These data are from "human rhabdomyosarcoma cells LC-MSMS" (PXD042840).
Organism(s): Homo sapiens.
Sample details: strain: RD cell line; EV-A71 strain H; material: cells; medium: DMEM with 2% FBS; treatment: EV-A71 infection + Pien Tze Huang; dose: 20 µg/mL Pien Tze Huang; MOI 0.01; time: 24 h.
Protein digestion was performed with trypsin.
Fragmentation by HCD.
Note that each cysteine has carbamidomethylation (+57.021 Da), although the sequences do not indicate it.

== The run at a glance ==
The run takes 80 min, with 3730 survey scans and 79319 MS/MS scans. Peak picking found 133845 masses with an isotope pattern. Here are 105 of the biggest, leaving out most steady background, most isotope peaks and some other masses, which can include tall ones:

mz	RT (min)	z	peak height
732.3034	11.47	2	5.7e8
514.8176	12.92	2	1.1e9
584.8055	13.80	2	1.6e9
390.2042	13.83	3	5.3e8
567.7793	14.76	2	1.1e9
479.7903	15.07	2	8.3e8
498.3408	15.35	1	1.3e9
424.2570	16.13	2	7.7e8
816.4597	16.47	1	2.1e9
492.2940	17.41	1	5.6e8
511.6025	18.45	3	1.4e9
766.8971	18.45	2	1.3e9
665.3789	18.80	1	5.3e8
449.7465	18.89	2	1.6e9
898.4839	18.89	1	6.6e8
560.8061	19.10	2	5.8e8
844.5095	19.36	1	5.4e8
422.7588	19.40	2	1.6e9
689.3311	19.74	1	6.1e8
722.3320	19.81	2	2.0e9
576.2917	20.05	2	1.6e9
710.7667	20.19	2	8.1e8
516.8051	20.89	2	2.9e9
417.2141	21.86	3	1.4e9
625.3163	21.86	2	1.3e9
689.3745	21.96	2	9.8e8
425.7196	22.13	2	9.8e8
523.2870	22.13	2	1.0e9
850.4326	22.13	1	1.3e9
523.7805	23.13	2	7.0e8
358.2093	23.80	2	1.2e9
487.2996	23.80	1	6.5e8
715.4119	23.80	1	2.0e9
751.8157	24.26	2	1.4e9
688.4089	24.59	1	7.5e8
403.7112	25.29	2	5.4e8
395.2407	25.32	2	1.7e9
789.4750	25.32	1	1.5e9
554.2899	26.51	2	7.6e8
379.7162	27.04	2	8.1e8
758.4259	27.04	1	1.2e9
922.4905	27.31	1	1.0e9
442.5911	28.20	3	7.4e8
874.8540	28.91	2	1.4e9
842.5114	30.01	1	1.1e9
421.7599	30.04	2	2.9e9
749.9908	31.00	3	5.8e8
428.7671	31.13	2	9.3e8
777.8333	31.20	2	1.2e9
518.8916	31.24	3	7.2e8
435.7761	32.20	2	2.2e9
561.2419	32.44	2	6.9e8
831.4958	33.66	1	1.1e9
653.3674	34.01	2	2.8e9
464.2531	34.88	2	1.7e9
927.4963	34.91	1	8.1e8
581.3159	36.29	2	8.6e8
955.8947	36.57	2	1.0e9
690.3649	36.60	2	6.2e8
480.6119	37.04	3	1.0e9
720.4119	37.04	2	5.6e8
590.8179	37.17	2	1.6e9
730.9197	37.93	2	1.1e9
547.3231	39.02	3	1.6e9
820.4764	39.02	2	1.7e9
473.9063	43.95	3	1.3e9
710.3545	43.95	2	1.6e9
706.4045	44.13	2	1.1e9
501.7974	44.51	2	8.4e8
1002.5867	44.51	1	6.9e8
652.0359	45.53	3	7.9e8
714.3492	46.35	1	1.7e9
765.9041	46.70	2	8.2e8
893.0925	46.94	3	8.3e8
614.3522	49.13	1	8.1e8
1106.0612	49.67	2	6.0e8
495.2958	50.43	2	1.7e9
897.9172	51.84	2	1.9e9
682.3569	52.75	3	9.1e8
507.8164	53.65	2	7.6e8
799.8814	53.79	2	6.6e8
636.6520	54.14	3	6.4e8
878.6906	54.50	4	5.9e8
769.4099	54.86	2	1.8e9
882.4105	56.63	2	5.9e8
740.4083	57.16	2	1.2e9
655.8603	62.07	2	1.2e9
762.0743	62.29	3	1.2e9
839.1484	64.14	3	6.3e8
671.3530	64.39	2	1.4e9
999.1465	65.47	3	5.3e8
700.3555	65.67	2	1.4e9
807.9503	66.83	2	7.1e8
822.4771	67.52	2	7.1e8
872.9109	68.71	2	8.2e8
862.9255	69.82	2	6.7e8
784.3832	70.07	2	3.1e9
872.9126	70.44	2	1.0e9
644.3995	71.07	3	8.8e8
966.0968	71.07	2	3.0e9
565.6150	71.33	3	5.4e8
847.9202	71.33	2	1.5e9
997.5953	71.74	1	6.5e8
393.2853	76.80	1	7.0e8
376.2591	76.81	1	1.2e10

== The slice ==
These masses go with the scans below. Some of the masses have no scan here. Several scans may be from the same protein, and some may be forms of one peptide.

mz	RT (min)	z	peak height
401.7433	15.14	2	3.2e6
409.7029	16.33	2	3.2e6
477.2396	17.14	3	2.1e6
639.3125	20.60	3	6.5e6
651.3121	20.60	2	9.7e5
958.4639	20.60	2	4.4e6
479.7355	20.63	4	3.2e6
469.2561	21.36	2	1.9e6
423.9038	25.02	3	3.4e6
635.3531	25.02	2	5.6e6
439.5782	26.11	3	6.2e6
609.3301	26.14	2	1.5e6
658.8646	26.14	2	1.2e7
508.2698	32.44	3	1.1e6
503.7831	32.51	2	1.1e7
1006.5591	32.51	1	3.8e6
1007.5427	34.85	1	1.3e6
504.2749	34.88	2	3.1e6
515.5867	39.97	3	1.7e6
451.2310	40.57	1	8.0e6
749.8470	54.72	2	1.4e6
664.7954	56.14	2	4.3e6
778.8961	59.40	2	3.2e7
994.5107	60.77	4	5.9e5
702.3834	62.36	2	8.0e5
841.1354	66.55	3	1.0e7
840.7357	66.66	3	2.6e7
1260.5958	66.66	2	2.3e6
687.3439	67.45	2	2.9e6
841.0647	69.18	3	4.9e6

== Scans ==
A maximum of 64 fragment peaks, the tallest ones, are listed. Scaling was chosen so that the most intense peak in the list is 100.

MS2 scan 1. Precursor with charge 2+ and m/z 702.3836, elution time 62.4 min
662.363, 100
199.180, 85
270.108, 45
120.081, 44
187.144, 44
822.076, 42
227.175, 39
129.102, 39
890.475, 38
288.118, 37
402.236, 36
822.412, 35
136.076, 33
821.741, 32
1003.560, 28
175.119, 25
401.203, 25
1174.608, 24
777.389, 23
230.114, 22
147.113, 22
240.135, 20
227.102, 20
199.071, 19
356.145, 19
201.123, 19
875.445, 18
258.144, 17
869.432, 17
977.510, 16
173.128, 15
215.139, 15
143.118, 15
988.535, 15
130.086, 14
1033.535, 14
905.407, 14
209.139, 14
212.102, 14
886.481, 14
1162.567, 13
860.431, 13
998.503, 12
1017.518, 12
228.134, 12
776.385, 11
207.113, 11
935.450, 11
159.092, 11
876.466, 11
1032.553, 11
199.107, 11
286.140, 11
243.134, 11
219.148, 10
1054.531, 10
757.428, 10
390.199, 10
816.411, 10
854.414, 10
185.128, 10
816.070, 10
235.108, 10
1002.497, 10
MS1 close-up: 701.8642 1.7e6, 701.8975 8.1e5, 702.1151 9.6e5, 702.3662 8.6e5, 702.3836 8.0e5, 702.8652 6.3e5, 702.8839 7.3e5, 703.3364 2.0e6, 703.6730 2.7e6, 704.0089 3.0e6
Candidate: DTALLLDPNIYR
Confidence: almost certain, 99%
Lower-ranked matches: -
Marked peaks:
175.12 → y1
662.36 → y5
777.39 → y6
890.48 → y7
1003.56 → y8
288.12 → b3
401.20 → b4
199.07 → b2-H2O
270.11 → b3-H2O
136.08 → imm Y

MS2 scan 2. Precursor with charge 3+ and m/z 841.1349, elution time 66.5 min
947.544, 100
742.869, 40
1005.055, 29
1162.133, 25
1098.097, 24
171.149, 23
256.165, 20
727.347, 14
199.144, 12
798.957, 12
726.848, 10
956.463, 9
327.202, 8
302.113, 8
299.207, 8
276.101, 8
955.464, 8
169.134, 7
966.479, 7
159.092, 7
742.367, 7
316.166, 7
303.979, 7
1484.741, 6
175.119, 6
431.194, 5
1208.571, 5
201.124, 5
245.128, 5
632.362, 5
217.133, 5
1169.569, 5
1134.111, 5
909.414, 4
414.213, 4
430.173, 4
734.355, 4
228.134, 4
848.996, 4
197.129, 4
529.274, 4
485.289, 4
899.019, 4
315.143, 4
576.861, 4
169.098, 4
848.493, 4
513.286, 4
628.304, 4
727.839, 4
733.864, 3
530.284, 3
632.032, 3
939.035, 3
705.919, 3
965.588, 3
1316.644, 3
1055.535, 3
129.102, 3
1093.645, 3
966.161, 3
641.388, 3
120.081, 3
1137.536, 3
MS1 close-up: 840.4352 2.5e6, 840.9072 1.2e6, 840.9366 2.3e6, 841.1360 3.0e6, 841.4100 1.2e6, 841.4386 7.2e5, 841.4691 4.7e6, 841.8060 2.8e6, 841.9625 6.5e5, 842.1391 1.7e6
Candidate: VVGAWDPTVSVEEVRPQITALVR
Confidence: almost certain, 99%
Lower-ranked matches: -
Marked peaks:
175.12 → y1
576.86 → y10²⁺
641.39 → y11²⁺
705.92 → y12²⁺
798.96 → y14²⁺
848.49 → y15²⁺
899.02 → y16²⁺
947.54 → y17²⁺
1005.06 → y18²⁺
1098.10 → y19²⁺
1162.13 → y21²⁺
199.14 → b2
256.17 → b3
327.20 → b4
513.29 → b5
628.30 → b6
939.04 → y17-NH3²⁺
171.15 → a2
299.21 → a4
485.29 → a5
201.12 → internal TV
228.13 → internal VGA
302.11 → internal WD
315.14 → internal GAW
414.21 → internal VGAW
430.17 → internal GAWD
159.09 → imm W
849.00 → y15²⁺ isotope

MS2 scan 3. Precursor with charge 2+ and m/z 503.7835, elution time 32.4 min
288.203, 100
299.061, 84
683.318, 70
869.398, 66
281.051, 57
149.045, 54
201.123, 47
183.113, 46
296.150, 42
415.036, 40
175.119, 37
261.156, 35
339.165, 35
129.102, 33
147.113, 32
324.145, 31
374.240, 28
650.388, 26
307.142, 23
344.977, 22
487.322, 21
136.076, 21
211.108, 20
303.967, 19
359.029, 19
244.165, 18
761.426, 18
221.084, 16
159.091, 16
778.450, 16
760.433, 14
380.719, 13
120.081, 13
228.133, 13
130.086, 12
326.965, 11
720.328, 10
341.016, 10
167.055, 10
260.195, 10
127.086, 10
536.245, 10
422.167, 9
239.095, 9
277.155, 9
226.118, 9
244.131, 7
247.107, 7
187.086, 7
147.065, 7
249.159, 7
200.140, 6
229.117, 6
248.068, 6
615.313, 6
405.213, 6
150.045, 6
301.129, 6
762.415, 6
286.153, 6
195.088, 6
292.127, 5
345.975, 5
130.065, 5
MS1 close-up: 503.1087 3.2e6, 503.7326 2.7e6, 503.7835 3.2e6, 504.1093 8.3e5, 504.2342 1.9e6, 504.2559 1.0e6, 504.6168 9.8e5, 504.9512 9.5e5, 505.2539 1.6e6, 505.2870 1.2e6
Candidate: EVQYLLNK
Confidence: almost certain, 99%
Lower-ranked matches: -
Marked peaks:
147.11 → y1
261.16 → y2
374.24 → y3
487.32 → y4
244.17 → y4²⁺
650.39 → y5
778.45 → y6
229.12 → b2
129.10 → y1-H2O
130.09 → y1-NH3
244.13 → y2-NH3
761.43 → y6-NH3
211.11 → b2-H2O
339.17 → b3-H2O
615.31 → b5-H2O
201.12 → a2
405.21 → internal QYL
136.08 → imm Y

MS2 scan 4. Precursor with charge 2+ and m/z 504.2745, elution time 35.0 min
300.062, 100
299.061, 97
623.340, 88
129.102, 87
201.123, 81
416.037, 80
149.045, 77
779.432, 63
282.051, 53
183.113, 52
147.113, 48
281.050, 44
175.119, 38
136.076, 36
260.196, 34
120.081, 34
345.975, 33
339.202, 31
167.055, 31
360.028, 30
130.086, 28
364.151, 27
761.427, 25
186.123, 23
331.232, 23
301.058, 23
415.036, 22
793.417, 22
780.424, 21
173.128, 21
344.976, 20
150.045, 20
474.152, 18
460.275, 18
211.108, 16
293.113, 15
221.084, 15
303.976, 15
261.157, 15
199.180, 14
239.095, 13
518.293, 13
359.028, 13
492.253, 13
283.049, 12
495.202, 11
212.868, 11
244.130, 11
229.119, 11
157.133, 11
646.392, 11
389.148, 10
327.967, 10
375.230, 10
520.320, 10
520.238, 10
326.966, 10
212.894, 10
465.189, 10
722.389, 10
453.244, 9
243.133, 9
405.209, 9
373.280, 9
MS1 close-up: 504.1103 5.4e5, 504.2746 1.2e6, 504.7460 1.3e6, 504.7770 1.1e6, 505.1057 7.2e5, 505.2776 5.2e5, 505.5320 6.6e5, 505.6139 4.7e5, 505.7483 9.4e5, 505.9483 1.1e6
Candidate: EVGVYEALK
Confidence: highly likely, 90%
Lower-ranked matches: -
Marked peaks:
147.11 → y1
260.20 → y2
331.23 → y3
460.28 → y4
623.34 → y5
779.43 → y7
229.12 → b2
129.10 → y1-H2O
130.09 → y1-NH3
761.43 → y7-H2O
211.11 → b2-H2O
201.12 → a2
364.15 → internal YEA
136.08 → imm Y

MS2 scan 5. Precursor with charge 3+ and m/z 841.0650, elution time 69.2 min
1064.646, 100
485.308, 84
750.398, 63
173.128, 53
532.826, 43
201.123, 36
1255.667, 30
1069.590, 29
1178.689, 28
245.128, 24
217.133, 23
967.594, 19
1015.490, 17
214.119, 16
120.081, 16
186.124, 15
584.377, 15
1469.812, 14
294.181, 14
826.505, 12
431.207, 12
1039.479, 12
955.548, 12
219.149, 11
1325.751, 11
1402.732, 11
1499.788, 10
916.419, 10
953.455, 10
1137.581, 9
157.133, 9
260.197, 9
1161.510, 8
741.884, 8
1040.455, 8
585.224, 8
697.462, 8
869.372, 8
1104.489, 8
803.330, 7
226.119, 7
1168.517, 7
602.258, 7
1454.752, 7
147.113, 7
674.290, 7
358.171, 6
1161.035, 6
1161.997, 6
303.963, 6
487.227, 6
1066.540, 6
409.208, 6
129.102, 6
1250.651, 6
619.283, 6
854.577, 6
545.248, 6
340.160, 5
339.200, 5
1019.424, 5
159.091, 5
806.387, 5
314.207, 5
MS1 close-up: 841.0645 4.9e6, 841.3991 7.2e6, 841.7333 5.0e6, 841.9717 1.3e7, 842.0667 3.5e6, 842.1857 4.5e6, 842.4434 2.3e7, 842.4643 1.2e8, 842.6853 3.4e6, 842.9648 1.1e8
Candidate: TVLSAN[+0.9840]ADHMAQIEGLMDDVDFK
Confidence: about even, 40%
Lower-ranked matches: TVLSANADHMAQIEGLMDDVDFK as its M+1 isotope [less likely, 35%]
Marked peaks for the leading candidate:
147.11 → y1
294.18 → y2
409.21 → y3
869.37 → y7
1039.48 → y9
1168.52 → y10
1104.49 → y20²⁺
201.12 → b2
314.21 → b3
129.10 → y1-H2O
173.13 → a2
120.08 → imm F

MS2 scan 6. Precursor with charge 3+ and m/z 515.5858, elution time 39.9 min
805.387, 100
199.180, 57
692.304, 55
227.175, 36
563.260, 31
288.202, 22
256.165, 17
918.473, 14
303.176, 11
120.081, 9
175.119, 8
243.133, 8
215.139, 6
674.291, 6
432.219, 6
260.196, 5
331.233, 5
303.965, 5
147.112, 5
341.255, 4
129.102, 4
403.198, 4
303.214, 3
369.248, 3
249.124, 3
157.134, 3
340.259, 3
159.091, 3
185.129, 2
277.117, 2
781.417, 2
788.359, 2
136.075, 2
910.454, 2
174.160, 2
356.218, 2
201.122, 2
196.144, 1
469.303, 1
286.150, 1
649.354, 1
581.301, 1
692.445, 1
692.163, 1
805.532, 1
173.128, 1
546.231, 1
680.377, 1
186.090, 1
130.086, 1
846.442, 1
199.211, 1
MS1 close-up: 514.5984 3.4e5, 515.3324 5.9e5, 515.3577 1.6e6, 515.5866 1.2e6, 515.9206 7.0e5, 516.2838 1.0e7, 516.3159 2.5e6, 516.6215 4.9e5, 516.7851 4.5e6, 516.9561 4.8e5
Candidate: FEATWETVYDKR
Confidence: highly likely, 90%
Lower-ranked matches: -
Marked peaks:
175.12 → y1
303.21 → y2
581.30 → y4
680.38 → y5
781.42 → y6
910.45 → y7
277.12 → b2
249.12 → a2
120.08 → imm F
136.08 → imm Y
159.09 → imm W
Apparently also in the isolation window: LLIEMEQR [z=2] - b2 227.18, y2 303.18, b3 340.26, y3 432.22, b4 469.30, y4 563.26, y5 692.30, y6 805.39, y7 918.47

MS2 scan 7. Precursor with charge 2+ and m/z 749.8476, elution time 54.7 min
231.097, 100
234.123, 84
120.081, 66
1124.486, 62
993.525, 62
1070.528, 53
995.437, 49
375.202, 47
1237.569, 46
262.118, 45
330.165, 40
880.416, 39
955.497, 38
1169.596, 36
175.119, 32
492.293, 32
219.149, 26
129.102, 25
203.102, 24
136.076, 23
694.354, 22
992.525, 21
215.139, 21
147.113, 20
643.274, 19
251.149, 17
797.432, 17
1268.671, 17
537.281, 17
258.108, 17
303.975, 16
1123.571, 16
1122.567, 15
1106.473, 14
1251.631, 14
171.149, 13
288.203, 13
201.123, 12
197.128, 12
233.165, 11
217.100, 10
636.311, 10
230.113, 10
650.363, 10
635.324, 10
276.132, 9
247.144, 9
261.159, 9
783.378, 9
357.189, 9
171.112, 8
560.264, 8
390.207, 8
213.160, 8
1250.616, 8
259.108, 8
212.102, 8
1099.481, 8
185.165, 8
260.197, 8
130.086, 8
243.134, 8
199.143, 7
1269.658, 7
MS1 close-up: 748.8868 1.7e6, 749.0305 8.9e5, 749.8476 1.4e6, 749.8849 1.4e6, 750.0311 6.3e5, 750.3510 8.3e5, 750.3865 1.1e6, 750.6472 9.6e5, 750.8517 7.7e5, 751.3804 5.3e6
Candidate: NFLEDGESDGFLR
Confidence: almost certain, 99%
Lower-ranked matches: -
Marked peaks:
175.12 → y1
288.20 → y2
492.29 → y4
694.35 → y6
880.42 → y8
995.44 → y9
1124.49 → y10
1237.57 → y11
262.12 → b2
375.20 → b3
1106.47 → y10-H2O
357.19 → b3-H2O
234.12 → a2
120.08 → imm F

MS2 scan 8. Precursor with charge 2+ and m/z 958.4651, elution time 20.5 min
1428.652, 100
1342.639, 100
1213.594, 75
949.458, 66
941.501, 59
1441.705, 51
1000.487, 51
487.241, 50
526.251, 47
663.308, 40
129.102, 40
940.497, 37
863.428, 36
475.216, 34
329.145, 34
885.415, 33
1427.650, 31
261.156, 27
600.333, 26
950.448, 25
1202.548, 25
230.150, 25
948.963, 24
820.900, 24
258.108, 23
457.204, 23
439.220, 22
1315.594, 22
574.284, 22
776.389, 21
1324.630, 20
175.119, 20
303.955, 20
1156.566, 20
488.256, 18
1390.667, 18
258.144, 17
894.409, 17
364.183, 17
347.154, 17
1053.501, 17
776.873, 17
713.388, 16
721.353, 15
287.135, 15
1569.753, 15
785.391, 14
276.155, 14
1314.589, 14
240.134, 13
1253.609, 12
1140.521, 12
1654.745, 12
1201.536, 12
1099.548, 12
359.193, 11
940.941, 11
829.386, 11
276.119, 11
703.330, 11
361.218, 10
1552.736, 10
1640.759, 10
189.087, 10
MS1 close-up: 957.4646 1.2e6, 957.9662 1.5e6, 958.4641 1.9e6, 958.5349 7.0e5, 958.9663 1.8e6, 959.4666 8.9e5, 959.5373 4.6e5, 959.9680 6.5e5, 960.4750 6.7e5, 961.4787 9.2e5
Candidate: TSSAQVEGGVHSLHSYEK
Confidence: almost certain, 99%
Lower-ranked matches: -
Marked peaks:
276.16 → y2
439.22 → y3
526.25 → y4
663.31 → y5
776.39 → y6
863.43 → y7
1000.49 → y8
1099.55 → y9
1156.57 → y10
1213.59 → y11
1342.64 → y12
1441.71 → y13
721.35 → y13²⁺
1569.75 → y14
785.39 → y14²⁺
189.09 → b2
276.12 → b3
347.15 → b4
475.22 → b5
574.28 → b6
703.33 → b7
1053.50 → b11
1140.52 → b12
1253.61 → b13
1390.67 → b14
1640.76 → b16
820.90 → b16²⁺
885.42 → b17²⁺
129.10 → y1-H2O
258.14 → y2-H2O
1324.63 → y12-H2O
1552.74 → y14-NH3
776.87 → y14-NH3²⁺
258.11 → b3-H2O
329.15 → b4-H2O
457.20 → b5-H2O
949.46 → p-H2O²⁺
287.14 → internal SAQ

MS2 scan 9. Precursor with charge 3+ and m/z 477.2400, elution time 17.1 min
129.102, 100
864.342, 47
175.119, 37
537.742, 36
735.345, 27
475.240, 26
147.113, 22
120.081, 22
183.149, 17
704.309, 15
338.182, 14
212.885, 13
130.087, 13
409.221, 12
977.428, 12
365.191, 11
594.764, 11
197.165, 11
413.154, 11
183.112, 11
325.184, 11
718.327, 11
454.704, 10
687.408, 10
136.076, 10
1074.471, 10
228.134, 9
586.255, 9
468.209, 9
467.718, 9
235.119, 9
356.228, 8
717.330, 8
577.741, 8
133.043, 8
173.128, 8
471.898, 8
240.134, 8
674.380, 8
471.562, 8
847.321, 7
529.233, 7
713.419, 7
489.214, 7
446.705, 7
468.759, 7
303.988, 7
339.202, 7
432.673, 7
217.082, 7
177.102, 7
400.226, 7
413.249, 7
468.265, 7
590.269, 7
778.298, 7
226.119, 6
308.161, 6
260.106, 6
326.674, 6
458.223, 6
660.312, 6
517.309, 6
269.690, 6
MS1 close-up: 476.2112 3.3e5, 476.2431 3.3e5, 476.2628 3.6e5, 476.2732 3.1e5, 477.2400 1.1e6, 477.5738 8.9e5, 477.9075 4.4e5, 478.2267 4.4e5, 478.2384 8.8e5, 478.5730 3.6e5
Candidate: KINPICNDHYR
Confidence: almost certain, 99%
Lower-ranked matches: -
Marked peaks:
175.12 → y1
338.18 → y2
475.24 → y3
590.27 → y4
704.31 → y5
864.34 → y6
432.67 → y6²⁺
977.43 → y7
489.21 → y7²⁺
1074.47 → y8
537.74 → y8²⁺
594.76 → y9²⁺
356.23 → b3
847.32 → y6-NH3
529.23 → y8-NH3²⁺
586.26 → y9-NH3²⁺
339.20 → b3-NH3
471.56 → p-NH3³⁺
325.18 → internal INP
133.04 → imm C(cam)
136.08 → imm Y
471.90 → p-NH3³⁺ isotope

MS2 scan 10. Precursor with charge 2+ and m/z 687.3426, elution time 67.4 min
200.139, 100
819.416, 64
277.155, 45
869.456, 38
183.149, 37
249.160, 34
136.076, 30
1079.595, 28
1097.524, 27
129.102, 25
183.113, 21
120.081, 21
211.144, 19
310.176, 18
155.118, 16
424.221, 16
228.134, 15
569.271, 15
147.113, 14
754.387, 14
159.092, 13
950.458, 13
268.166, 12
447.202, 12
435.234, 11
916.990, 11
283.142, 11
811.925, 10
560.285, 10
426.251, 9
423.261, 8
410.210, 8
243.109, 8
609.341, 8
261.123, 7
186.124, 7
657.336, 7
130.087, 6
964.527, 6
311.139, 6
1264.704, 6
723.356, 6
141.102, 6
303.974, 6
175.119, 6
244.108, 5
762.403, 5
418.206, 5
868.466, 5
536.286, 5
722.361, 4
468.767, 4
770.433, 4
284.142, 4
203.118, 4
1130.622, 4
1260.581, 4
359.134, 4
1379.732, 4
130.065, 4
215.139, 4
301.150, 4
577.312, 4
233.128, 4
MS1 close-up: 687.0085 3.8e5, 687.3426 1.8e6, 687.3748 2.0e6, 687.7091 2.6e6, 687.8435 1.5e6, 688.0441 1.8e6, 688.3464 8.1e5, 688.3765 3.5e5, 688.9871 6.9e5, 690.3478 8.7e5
Candidate: IYFMPWTPYR
Confidence: almost certain, 99%
Lower-ranked matches: -
Marked peaks:
175.12 → y1
435.23 → y3
536.29 → y4
722.36 → y5
819.42 → y6
410.21 → y6²⁺
950.46 → y7
1097.52 → y8
1260.58 → y9
277.16 → b2
424.22 → b3
418.21 → y3-NH3
249.16 → a2
120.08 → imm F
136.08 → imm Y
159.09 → imm W
Apparently also in the isolation window: NLPLGWDGKPIPYWLYK [z=3] - y1 147.11, b2 228.13, y2 310.18, y3 423.26, y4 609.34, y6 869.46, y8 1079.60, y10 1264.70, y11 1379.73

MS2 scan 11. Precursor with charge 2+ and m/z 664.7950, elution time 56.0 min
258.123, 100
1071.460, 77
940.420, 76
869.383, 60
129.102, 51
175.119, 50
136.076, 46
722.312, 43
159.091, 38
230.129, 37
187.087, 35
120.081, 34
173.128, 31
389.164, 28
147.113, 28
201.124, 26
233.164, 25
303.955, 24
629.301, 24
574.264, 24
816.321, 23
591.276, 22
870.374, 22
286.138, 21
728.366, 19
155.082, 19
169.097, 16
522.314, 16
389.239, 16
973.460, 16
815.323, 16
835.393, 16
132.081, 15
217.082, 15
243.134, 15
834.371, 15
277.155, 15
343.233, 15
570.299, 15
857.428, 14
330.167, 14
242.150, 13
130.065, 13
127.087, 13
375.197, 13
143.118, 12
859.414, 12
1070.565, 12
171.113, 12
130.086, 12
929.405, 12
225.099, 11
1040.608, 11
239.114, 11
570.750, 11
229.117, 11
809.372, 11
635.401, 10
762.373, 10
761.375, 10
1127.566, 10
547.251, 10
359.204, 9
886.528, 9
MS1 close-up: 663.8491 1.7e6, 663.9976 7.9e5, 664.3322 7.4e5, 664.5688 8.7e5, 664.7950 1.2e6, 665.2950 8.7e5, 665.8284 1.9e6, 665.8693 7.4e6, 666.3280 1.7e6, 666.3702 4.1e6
Candidate: AWMAFMSEAER
Confidence: almost certain, 99%
Lower-ranked matches: -
Marked peaks:
175.12 → y1
375.20 → y3
591.28 → y5
722.31 → y6
869.38 → y7
940.42 → y8
1071.46 → y9
258.12 → b2
389.16 → b3
230.13 → a2
120.08 → imm F
159.09 → imm W

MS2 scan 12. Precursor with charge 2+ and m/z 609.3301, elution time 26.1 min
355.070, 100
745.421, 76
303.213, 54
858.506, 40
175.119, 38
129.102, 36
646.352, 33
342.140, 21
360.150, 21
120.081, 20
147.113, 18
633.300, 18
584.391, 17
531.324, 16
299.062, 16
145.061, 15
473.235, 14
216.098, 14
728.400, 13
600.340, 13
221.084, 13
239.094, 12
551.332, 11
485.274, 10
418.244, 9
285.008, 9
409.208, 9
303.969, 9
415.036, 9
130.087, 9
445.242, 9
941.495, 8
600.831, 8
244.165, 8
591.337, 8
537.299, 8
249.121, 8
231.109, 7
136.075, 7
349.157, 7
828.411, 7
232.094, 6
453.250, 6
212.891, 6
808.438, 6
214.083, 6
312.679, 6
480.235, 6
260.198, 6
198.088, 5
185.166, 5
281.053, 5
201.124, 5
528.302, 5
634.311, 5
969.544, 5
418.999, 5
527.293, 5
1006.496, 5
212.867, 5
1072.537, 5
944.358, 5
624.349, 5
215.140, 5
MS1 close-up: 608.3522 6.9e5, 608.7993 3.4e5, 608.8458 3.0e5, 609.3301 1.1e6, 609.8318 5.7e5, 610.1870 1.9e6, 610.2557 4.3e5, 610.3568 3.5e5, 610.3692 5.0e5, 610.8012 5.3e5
Candidate: SGSQIVDIDKR
Confidence: almost certain, 99%
Lower-ranked matches: -
Marked peaks:
175.12 → y1
303.21 → y2
418.24 → y3
531.32 → y4
646.35 → y5
745.42 → y6
858.51 → y7
537.30 → y9²⁺
145.06 → b2
232.09 → b3
360.15 → b4
473.24 → b5
728.40 → y6-NH3
969.54 → y8-NH3
485.27 → y8-NH3²⁺
528.30 → y9-H2O²⁺
214.08 → b3-H2O
342.14 → b4-H2O
445.24 → a5
198.09 → internal SQ-H2O
216.10 → internal SQ

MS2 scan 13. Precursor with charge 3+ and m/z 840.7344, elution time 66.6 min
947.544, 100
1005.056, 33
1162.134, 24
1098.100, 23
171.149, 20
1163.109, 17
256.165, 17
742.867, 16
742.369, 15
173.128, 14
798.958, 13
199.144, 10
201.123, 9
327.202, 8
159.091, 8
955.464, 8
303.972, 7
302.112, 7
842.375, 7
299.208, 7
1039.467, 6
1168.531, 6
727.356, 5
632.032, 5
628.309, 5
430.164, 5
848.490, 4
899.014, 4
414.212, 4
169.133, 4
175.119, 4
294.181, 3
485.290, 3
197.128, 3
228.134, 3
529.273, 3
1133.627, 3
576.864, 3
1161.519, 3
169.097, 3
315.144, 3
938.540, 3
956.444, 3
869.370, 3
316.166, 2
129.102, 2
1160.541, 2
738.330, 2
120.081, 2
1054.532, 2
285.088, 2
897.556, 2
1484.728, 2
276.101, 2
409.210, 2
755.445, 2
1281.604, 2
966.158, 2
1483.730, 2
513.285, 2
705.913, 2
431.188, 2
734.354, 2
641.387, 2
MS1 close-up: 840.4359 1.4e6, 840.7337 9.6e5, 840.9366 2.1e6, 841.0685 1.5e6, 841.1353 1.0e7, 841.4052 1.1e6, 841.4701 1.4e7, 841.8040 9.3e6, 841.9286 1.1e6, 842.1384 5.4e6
Candidate: TVLSANADHMAQIEGLMDDVDFK
Confidence: highly likely, 90%
Lower-ranked matches: -
Marked peaks:
294.18 → y2
409.21 → y3
738.33 → y6
869.37 → y7
1039.47 → y9
1168.53 → y10
1281.60 → y11
1160.54 → y21²⁺
201.12 → b2
129.10 → y1-H2O
173.13 → a2
120.08 → imm F
Apparently also in the isolation window: VVGAWDPTVSVEEVRPQITALVR [z=3] - y1 175.12, b2 199.14, b3 256.17, b4 327.20, b5 513.29, b6 628.31, y8 897.56

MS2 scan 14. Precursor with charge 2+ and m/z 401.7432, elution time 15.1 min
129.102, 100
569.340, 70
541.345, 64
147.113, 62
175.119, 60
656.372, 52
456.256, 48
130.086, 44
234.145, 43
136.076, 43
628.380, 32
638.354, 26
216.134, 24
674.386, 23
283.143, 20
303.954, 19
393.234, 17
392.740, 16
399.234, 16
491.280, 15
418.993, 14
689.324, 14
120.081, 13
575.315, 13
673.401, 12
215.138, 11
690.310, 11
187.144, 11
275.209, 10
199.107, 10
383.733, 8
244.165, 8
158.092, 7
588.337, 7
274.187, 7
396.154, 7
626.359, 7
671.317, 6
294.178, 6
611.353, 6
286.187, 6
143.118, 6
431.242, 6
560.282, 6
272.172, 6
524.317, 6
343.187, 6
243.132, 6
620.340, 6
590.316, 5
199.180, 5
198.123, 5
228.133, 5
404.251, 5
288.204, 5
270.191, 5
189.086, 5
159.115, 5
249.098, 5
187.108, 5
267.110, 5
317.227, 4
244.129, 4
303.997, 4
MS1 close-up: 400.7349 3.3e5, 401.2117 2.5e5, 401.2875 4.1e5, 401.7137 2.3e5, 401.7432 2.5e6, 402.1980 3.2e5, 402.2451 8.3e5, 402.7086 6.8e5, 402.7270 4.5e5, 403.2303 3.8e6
Candidate: RLEGLSK
Confidence: almost certain, 99%
Lower-ranked matches: -
Marked peaks:
147.11 → y1
234.15 → y2
404.25 → y4
270.19 → b2
399.23 → b3
456.26 → b4
569.34 → b5
656.37 → b6
129.10 → y1-H2O
130.09 → y1-NH3
216.13 → y2-H2O
541.35 → a5
628.38 → a6
392.74 → p-H2O²⁺

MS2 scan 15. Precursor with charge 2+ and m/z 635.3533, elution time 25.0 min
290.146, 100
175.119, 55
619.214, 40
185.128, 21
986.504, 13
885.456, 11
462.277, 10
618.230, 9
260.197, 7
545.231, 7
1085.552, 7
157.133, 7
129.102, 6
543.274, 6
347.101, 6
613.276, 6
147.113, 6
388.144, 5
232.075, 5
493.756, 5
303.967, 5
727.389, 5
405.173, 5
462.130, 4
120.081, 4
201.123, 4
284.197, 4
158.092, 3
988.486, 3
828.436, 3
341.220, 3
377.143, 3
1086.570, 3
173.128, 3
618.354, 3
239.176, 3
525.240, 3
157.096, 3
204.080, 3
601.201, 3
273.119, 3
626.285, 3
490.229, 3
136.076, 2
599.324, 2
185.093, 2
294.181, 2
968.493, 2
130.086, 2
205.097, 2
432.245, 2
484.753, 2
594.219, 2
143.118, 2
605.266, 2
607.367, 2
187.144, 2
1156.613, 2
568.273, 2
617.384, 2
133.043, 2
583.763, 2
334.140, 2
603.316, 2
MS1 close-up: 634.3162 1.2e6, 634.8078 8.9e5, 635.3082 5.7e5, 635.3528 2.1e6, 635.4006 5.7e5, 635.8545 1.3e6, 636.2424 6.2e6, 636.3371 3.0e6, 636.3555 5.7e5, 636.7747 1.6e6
Candidate: IAVTGTGAHPAFK
Confidence: almost certain, 99%
Lower-ranked matches: -
Marked peaks:
147.11 → y1
294.18 → y2
599.32 → y5
727.39 → y7
828.44 → y8
885.46 → y9
986.50 → y10
493.76 → y10²⁺
1156.61 → y12
185.13 → b2
284.20 → b3
129.10 → y1-H2O
130.09 → y1-NH3
968.49 → y10-H2O
484.75 → y10-H2O²⁺
157.13 → a2
120.08 → imm F

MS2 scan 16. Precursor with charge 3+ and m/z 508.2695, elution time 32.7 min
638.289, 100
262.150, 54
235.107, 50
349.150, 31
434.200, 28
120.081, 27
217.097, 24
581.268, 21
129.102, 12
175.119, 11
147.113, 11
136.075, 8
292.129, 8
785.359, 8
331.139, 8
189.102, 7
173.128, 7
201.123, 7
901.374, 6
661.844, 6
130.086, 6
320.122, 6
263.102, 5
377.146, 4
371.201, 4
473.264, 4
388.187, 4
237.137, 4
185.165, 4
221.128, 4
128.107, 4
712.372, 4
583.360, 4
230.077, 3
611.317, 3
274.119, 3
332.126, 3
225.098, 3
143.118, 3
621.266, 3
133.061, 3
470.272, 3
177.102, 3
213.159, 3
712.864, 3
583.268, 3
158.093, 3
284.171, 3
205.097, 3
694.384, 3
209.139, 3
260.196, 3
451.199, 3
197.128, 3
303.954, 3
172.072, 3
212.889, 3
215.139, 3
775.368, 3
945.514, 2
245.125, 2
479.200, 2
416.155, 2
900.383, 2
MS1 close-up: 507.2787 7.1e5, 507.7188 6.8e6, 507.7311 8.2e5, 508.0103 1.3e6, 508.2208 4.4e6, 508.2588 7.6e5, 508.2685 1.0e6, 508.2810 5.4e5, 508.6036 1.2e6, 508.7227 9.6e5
Candidate: VTTFEHQYVSAIK
Confidence: almost certain, 99%
Lower-ranked matches: -
Marked peaks:
147.11 → y1
260.20 → y2
945.51 → y8
473.26 → y8²⁺
611.32 → y10²⁺
661.84 → y11²⁺
712.37 → y12²⁺
201.12 → b2
129.10 → y1-H2O
130.09 → y1-NH3
173.13 → a2
120.08 → imm F
136.08 → imm Y

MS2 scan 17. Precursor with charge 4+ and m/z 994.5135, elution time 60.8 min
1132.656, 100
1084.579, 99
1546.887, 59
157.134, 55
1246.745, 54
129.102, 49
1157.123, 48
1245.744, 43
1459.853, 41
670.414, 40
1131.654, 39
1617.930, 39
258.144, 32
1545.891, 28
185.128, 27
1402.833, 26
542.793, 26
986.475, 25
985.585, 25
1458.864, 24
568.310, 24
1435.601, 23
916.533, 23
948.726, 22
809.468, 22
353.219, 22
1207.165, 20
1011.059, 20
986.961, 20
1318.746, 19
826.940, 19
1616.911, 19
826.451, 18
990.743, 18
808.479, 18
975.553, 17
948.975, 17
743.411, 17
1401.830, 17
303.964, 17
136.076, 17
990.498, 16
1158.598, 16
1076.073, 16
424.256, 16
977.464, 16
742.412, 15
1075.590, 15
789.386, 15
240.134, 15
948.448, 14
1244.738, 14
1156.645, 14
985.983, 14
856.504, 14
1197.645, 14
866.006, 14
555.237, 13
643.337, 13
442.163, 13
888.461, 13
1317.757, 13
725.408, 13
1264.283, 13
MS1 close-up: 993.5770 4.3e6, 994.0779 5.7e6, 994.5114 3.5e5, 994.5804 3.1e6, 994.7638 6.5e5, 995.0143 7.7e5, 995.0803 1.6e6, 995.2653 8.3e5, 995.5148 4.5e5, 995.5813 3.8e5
Candidate: no reliable match

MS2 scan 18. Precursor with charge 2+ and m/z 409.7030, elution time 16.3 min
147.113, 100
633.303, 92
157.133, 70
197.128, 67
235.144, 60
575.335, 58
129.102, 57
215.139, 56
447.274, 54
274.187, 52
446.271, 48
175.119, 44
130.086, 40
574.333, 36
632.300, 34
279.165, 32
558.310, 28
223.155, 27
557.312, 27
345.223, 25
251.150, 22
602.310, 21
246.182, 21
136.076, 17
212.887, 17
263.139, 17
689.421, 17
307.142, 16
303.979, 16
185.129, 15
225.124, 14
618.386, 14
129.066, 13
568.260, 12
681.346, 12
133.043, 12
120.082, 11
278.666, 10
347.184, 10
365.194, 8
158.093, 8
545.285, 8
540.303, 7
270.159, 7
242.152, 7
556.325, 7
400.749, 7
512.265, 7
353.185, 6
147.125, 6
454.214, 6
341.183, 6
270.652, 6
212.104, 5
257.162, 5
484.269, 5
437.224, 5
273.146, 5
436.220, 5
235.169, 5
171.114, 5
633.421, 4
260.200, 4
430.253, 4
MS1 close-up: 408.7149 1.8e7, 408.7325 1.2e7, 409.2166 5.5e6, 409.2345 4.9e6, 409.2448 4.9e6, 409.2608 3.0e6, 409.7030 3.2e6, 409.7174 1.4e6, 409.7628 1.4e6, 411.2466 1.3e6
Candidate: GIGHFCK
Confidence: more likely than not, 70%
Lower-ranked matches: DEGATGLR [less likely, 10%]
Marked peaks for the leading candidate:
147.11 → y1
307.14 → y2
454.21 → y3
171.11 → b2
365.19 → b4
512.27 → b5
129.10 → y1-H2O
130.09 → y1-NH3
347.18 → b4-H2O
484.27 → a5
120.08 → imm F
133.04 → imm C(cam)

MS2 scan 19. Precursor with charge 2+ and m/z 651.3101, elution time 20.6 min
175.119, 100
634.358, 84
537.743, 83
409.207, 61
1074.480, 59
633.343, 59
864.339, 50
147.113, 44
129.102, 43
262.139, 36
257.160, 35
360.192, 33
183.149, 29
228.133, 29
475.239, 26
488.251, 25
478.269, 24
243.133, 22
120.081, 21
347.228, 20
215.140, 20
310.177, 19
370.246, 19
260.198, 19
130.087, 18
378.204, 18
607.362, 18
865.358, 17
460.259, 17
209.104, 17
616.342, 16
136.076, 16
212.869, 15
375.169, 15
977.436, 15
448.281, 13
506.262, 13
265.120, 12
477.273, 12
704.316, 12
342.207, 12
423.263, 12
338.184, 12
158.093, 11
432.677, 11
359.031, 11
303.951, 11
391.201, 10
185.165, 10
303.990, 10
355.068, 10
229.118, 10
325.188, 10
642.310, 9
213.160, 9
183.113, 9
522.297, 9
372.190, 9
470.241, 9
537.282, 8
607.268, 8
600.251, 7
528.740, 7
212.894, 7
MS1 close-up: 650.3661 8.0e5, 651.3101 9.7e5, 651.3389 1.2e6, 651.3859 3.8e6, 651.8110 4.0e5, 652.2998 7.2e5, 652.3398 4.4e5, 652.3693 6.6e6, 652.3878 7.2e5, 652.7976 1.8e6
Relative to scan 9, this peptide measures about 128.09 Da lighter. Recurring here: scan 9's y2, y3, y5, y6, y6²⁺, y7, y8 and y8²⁺. Moved by the same mass: that scan's b3 to 228.13 (b2 here).
Candidate: INPICNDHYR
Confidence: almost certain, 99%
Lower-ranked matches: -
Marked peaks:
175.12 → y1
338.18 → y2
475.24 → y3
704.32 → y5
864.34 → y6
432.68 → y6²⁺
977.44 → y7
1074.48 → y8
537.74 → y8²⁺
228.13 → b2
325.19 → b3
158.09 → y1-NH3
528.74 → y8-H2O²⁺
642.31 → p-H2O²⁺
136.08 → imm Y

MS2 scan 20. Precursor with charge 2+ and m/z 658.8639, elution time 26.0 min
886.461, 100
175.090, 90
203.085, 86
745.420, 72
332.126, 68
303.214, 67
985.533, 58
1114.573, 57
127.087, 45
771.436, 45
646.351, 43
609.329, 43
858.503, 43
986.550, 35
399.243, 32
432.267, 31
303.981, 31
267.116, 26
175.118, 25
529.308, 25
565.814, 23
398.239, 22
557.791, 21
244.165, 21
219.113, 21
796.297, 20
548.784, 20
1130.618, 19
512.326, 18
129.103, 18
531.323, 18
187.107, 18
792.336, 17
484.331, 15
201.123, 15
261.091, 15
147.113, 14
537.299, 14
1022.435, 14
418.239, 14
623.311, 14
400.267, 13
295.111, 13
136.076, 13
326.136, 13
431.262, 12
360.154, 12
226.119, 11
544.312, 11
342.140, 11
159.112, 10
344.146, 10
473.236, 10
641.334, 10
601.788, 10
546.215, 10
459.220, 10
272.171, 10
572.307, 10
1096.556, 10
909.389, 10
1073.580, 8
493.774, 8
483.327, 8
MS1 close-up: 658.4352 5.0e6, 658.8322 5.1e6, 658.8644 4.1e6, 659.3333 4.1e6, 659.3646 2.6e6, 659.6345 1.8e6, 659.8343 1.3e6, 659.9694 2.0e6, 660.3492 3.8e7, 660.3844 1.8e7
Compared with scan 12, the neutral mass is about 99.07 Da heavier. The two peak together, so the shorter may have broken off the longer in the ion source. Shared peaks include scan 12's y1, y2, y3, y4, y5, y6, y7 and y9²⁺. Shifted by that mass: that scan's b4 to 459.22 (b5 here), b5 to 572.31 (b6 here).
Candidate: VSGSQIVDIDKR
Confidence: almost certain, 99%
Lower-ranked matches: -
Marked peaks:
175.12 → y1
303.21 → y2
418.24 → y3
531.32 → y4
646.35 → y5
745.42 → y6
858.50 → y7
986.55 → y8
1073.58 → y9
537.30 → y9²⁺
1130.62 → y10
565.81 → y10²⁺
609.33 → y11²⁺
187.11 → b2
459.22 → b5
572.31 → b6
226.12 → b3-H2O
159.11 → a2
544.31 → a6
344.15 → internal DID
Apparently also in the isolation window: AMEVDIEERPK [z=2] - y1 147.11, b2 203.09, y2 244.17, b3 332.13, y3 400.27, y4 529.31, y6 771.44, y7 886.46, y8 985.53, y9 1114.57

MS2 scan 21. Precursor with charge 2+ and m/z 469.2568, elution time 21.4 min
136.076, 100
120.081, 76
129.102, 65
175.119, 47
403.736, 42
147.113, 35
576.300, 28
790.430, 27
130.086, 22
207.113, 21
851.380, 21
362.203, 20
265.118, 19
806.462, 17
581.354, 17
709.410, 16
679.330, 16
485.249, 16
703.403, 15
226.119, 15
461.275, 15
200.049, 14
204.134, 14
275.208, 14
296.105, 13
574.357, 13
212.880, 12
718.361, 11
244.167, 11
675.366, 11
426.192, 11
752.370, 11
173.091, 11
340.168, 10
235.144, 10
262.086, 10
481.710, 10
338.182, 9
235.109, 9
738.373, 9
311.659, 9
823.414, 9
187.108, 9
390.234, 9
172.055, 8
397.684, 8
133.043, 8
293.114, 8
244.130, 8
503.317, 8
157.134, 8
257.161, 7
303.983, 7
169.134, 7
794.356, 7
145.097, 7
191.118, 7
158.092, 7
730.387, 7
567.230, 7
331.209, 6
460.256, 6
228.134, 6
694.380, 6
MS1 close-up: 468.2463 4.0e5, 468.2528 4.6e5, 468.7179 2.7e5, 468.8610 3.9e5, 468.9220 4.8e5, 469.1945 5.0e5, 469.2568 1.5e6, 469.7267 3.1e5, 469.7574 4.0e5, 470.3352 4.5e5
Candidate: FSEADKIK
Confidence: highly likely, 95%
Lower-ranked matches: -
Marked peaks:
147.11 → y1
503.32 → y4
574.36 → y5
703.40 → y6
790.43 → y7
235.11 → b2
129.10 → y1-H2O
130.09 → y1-NH3
207.11 → a2
460.26 → p-H2O²⁺
120.08 → imm F

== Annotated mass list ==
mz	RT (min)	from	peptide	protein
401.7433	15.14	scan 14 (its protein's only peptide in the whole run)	RLEGLSK	CERS5 (or a close relative) (rests on one peptide)
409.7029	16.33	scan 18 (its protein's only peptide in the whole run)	GIGHFCK (uncertain)	SDS, if the peptide is right (rests on one peptide)
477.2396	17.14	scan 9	KINPICNDHYR	PBK
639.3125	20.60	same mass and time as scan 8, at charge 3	TSSAQVEGGVHSLHSYEK	IMPDH2
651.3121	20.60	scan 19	INPICNDHYR	PBK
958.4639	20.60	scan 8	TSSAQVEGGVHSLHSYEK	IMPDH2
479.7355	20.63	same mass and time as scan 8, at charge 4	TSSAQVEGGVHSLHSYEK	IMPDH2
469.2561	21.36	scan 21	FSEADKIK	IMPDH2
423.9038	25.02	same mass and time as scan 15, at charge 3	IAVTGTGAHPAFK	GPX7
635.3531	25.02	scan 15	IAVTGTGAHPAFK	GPX7
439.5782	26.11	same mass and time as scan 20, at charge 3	VSGSQIVDIDKR	GABARAPL2
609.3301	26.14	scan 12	SGSQIVDIDKR	GABARAPL2
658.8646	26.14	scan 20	VSGSQIVDIDKR	GABARAPL2
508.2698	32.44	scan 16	VTTFEHQYVSAIK	GNA11
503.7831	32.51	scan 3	EVQYLLNK	HYOU1
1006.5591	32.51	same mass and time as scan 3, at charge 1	EVQYLLNK	HYOU1
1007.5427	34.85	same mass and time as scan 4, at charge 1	EVGVYEALK	-
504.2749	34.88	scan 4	EVGVYEALK	-
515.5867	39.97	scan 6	FEATWETVYDKR	ADGRL2
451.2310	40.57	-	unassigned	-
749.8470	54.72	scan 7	NFLEDGESDGFLR	TMEM59
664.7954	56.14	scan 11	AWMAFMSEAER	PACSIN2
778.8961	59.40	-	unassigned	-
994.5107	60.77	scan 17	unassigned	-
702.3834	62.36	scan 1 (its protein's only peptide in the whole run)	DTALLLDPNIYR	AEBP2 (rests on one peptide)
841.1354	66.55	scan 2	VVGAWDPTVSVEEVRPQITALVR	GPX7
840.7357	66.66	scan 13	TVLSANADHMAQIEGLMDDVDFK	HYOU1
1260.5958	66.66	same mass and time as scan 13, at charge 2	TVLSANADHMAQIEGLMDDVDFK	HYOU1
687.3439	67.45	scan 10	IYFMPWTPYR	ADGRL2
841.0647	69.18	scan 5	TVLSAN[+0.9840]ADHMAQIEGLMDDVDFK (only a guess)	HYOU1, if the peptide is right

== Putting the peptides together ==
- Scans 2 and 15: 2 peptides of Glutathione peroxidase 7 (GPX7, Q96SL4). These scans cover residues 118-130 and 155-177 of its 187 residues.
- Scans 3 and 13: 2 peptides of Hypoxia up-regulated protein 1 (HYOU1, Q9Y4L1). These scans cover residues 318-340 and 901-908 of its 999 residues. Scan 5 may belong here too.
- Scans 6 and 10: 2 peptides of Adhesion G protein-coupled receptor L2 (ADGRL2, O95490). These scans cover residues 170-179 and 298-309 of its 1459 residues.
- Scans 8 and 21: 2 peptides of Inosine-5'-monophosphate dehydrogenase 2 (IMPDH2, P12268). These scans cover residues 431-438 and 494-511 of its 514 residues.
- Scans 9 and 19: 2 peptides of Lymphokine-activated killer T-cell-originated protein kinase (PBK, Q96KB5). These scans cover residues 65-75 of its 322 residues.
- Scans 12 and 20: 2 peptides of Gamma-aminobutyric acid receptor-associated protein-like 2 (GABARAPL2, P60520). These scans cover residues 36-47 of its 117 residues.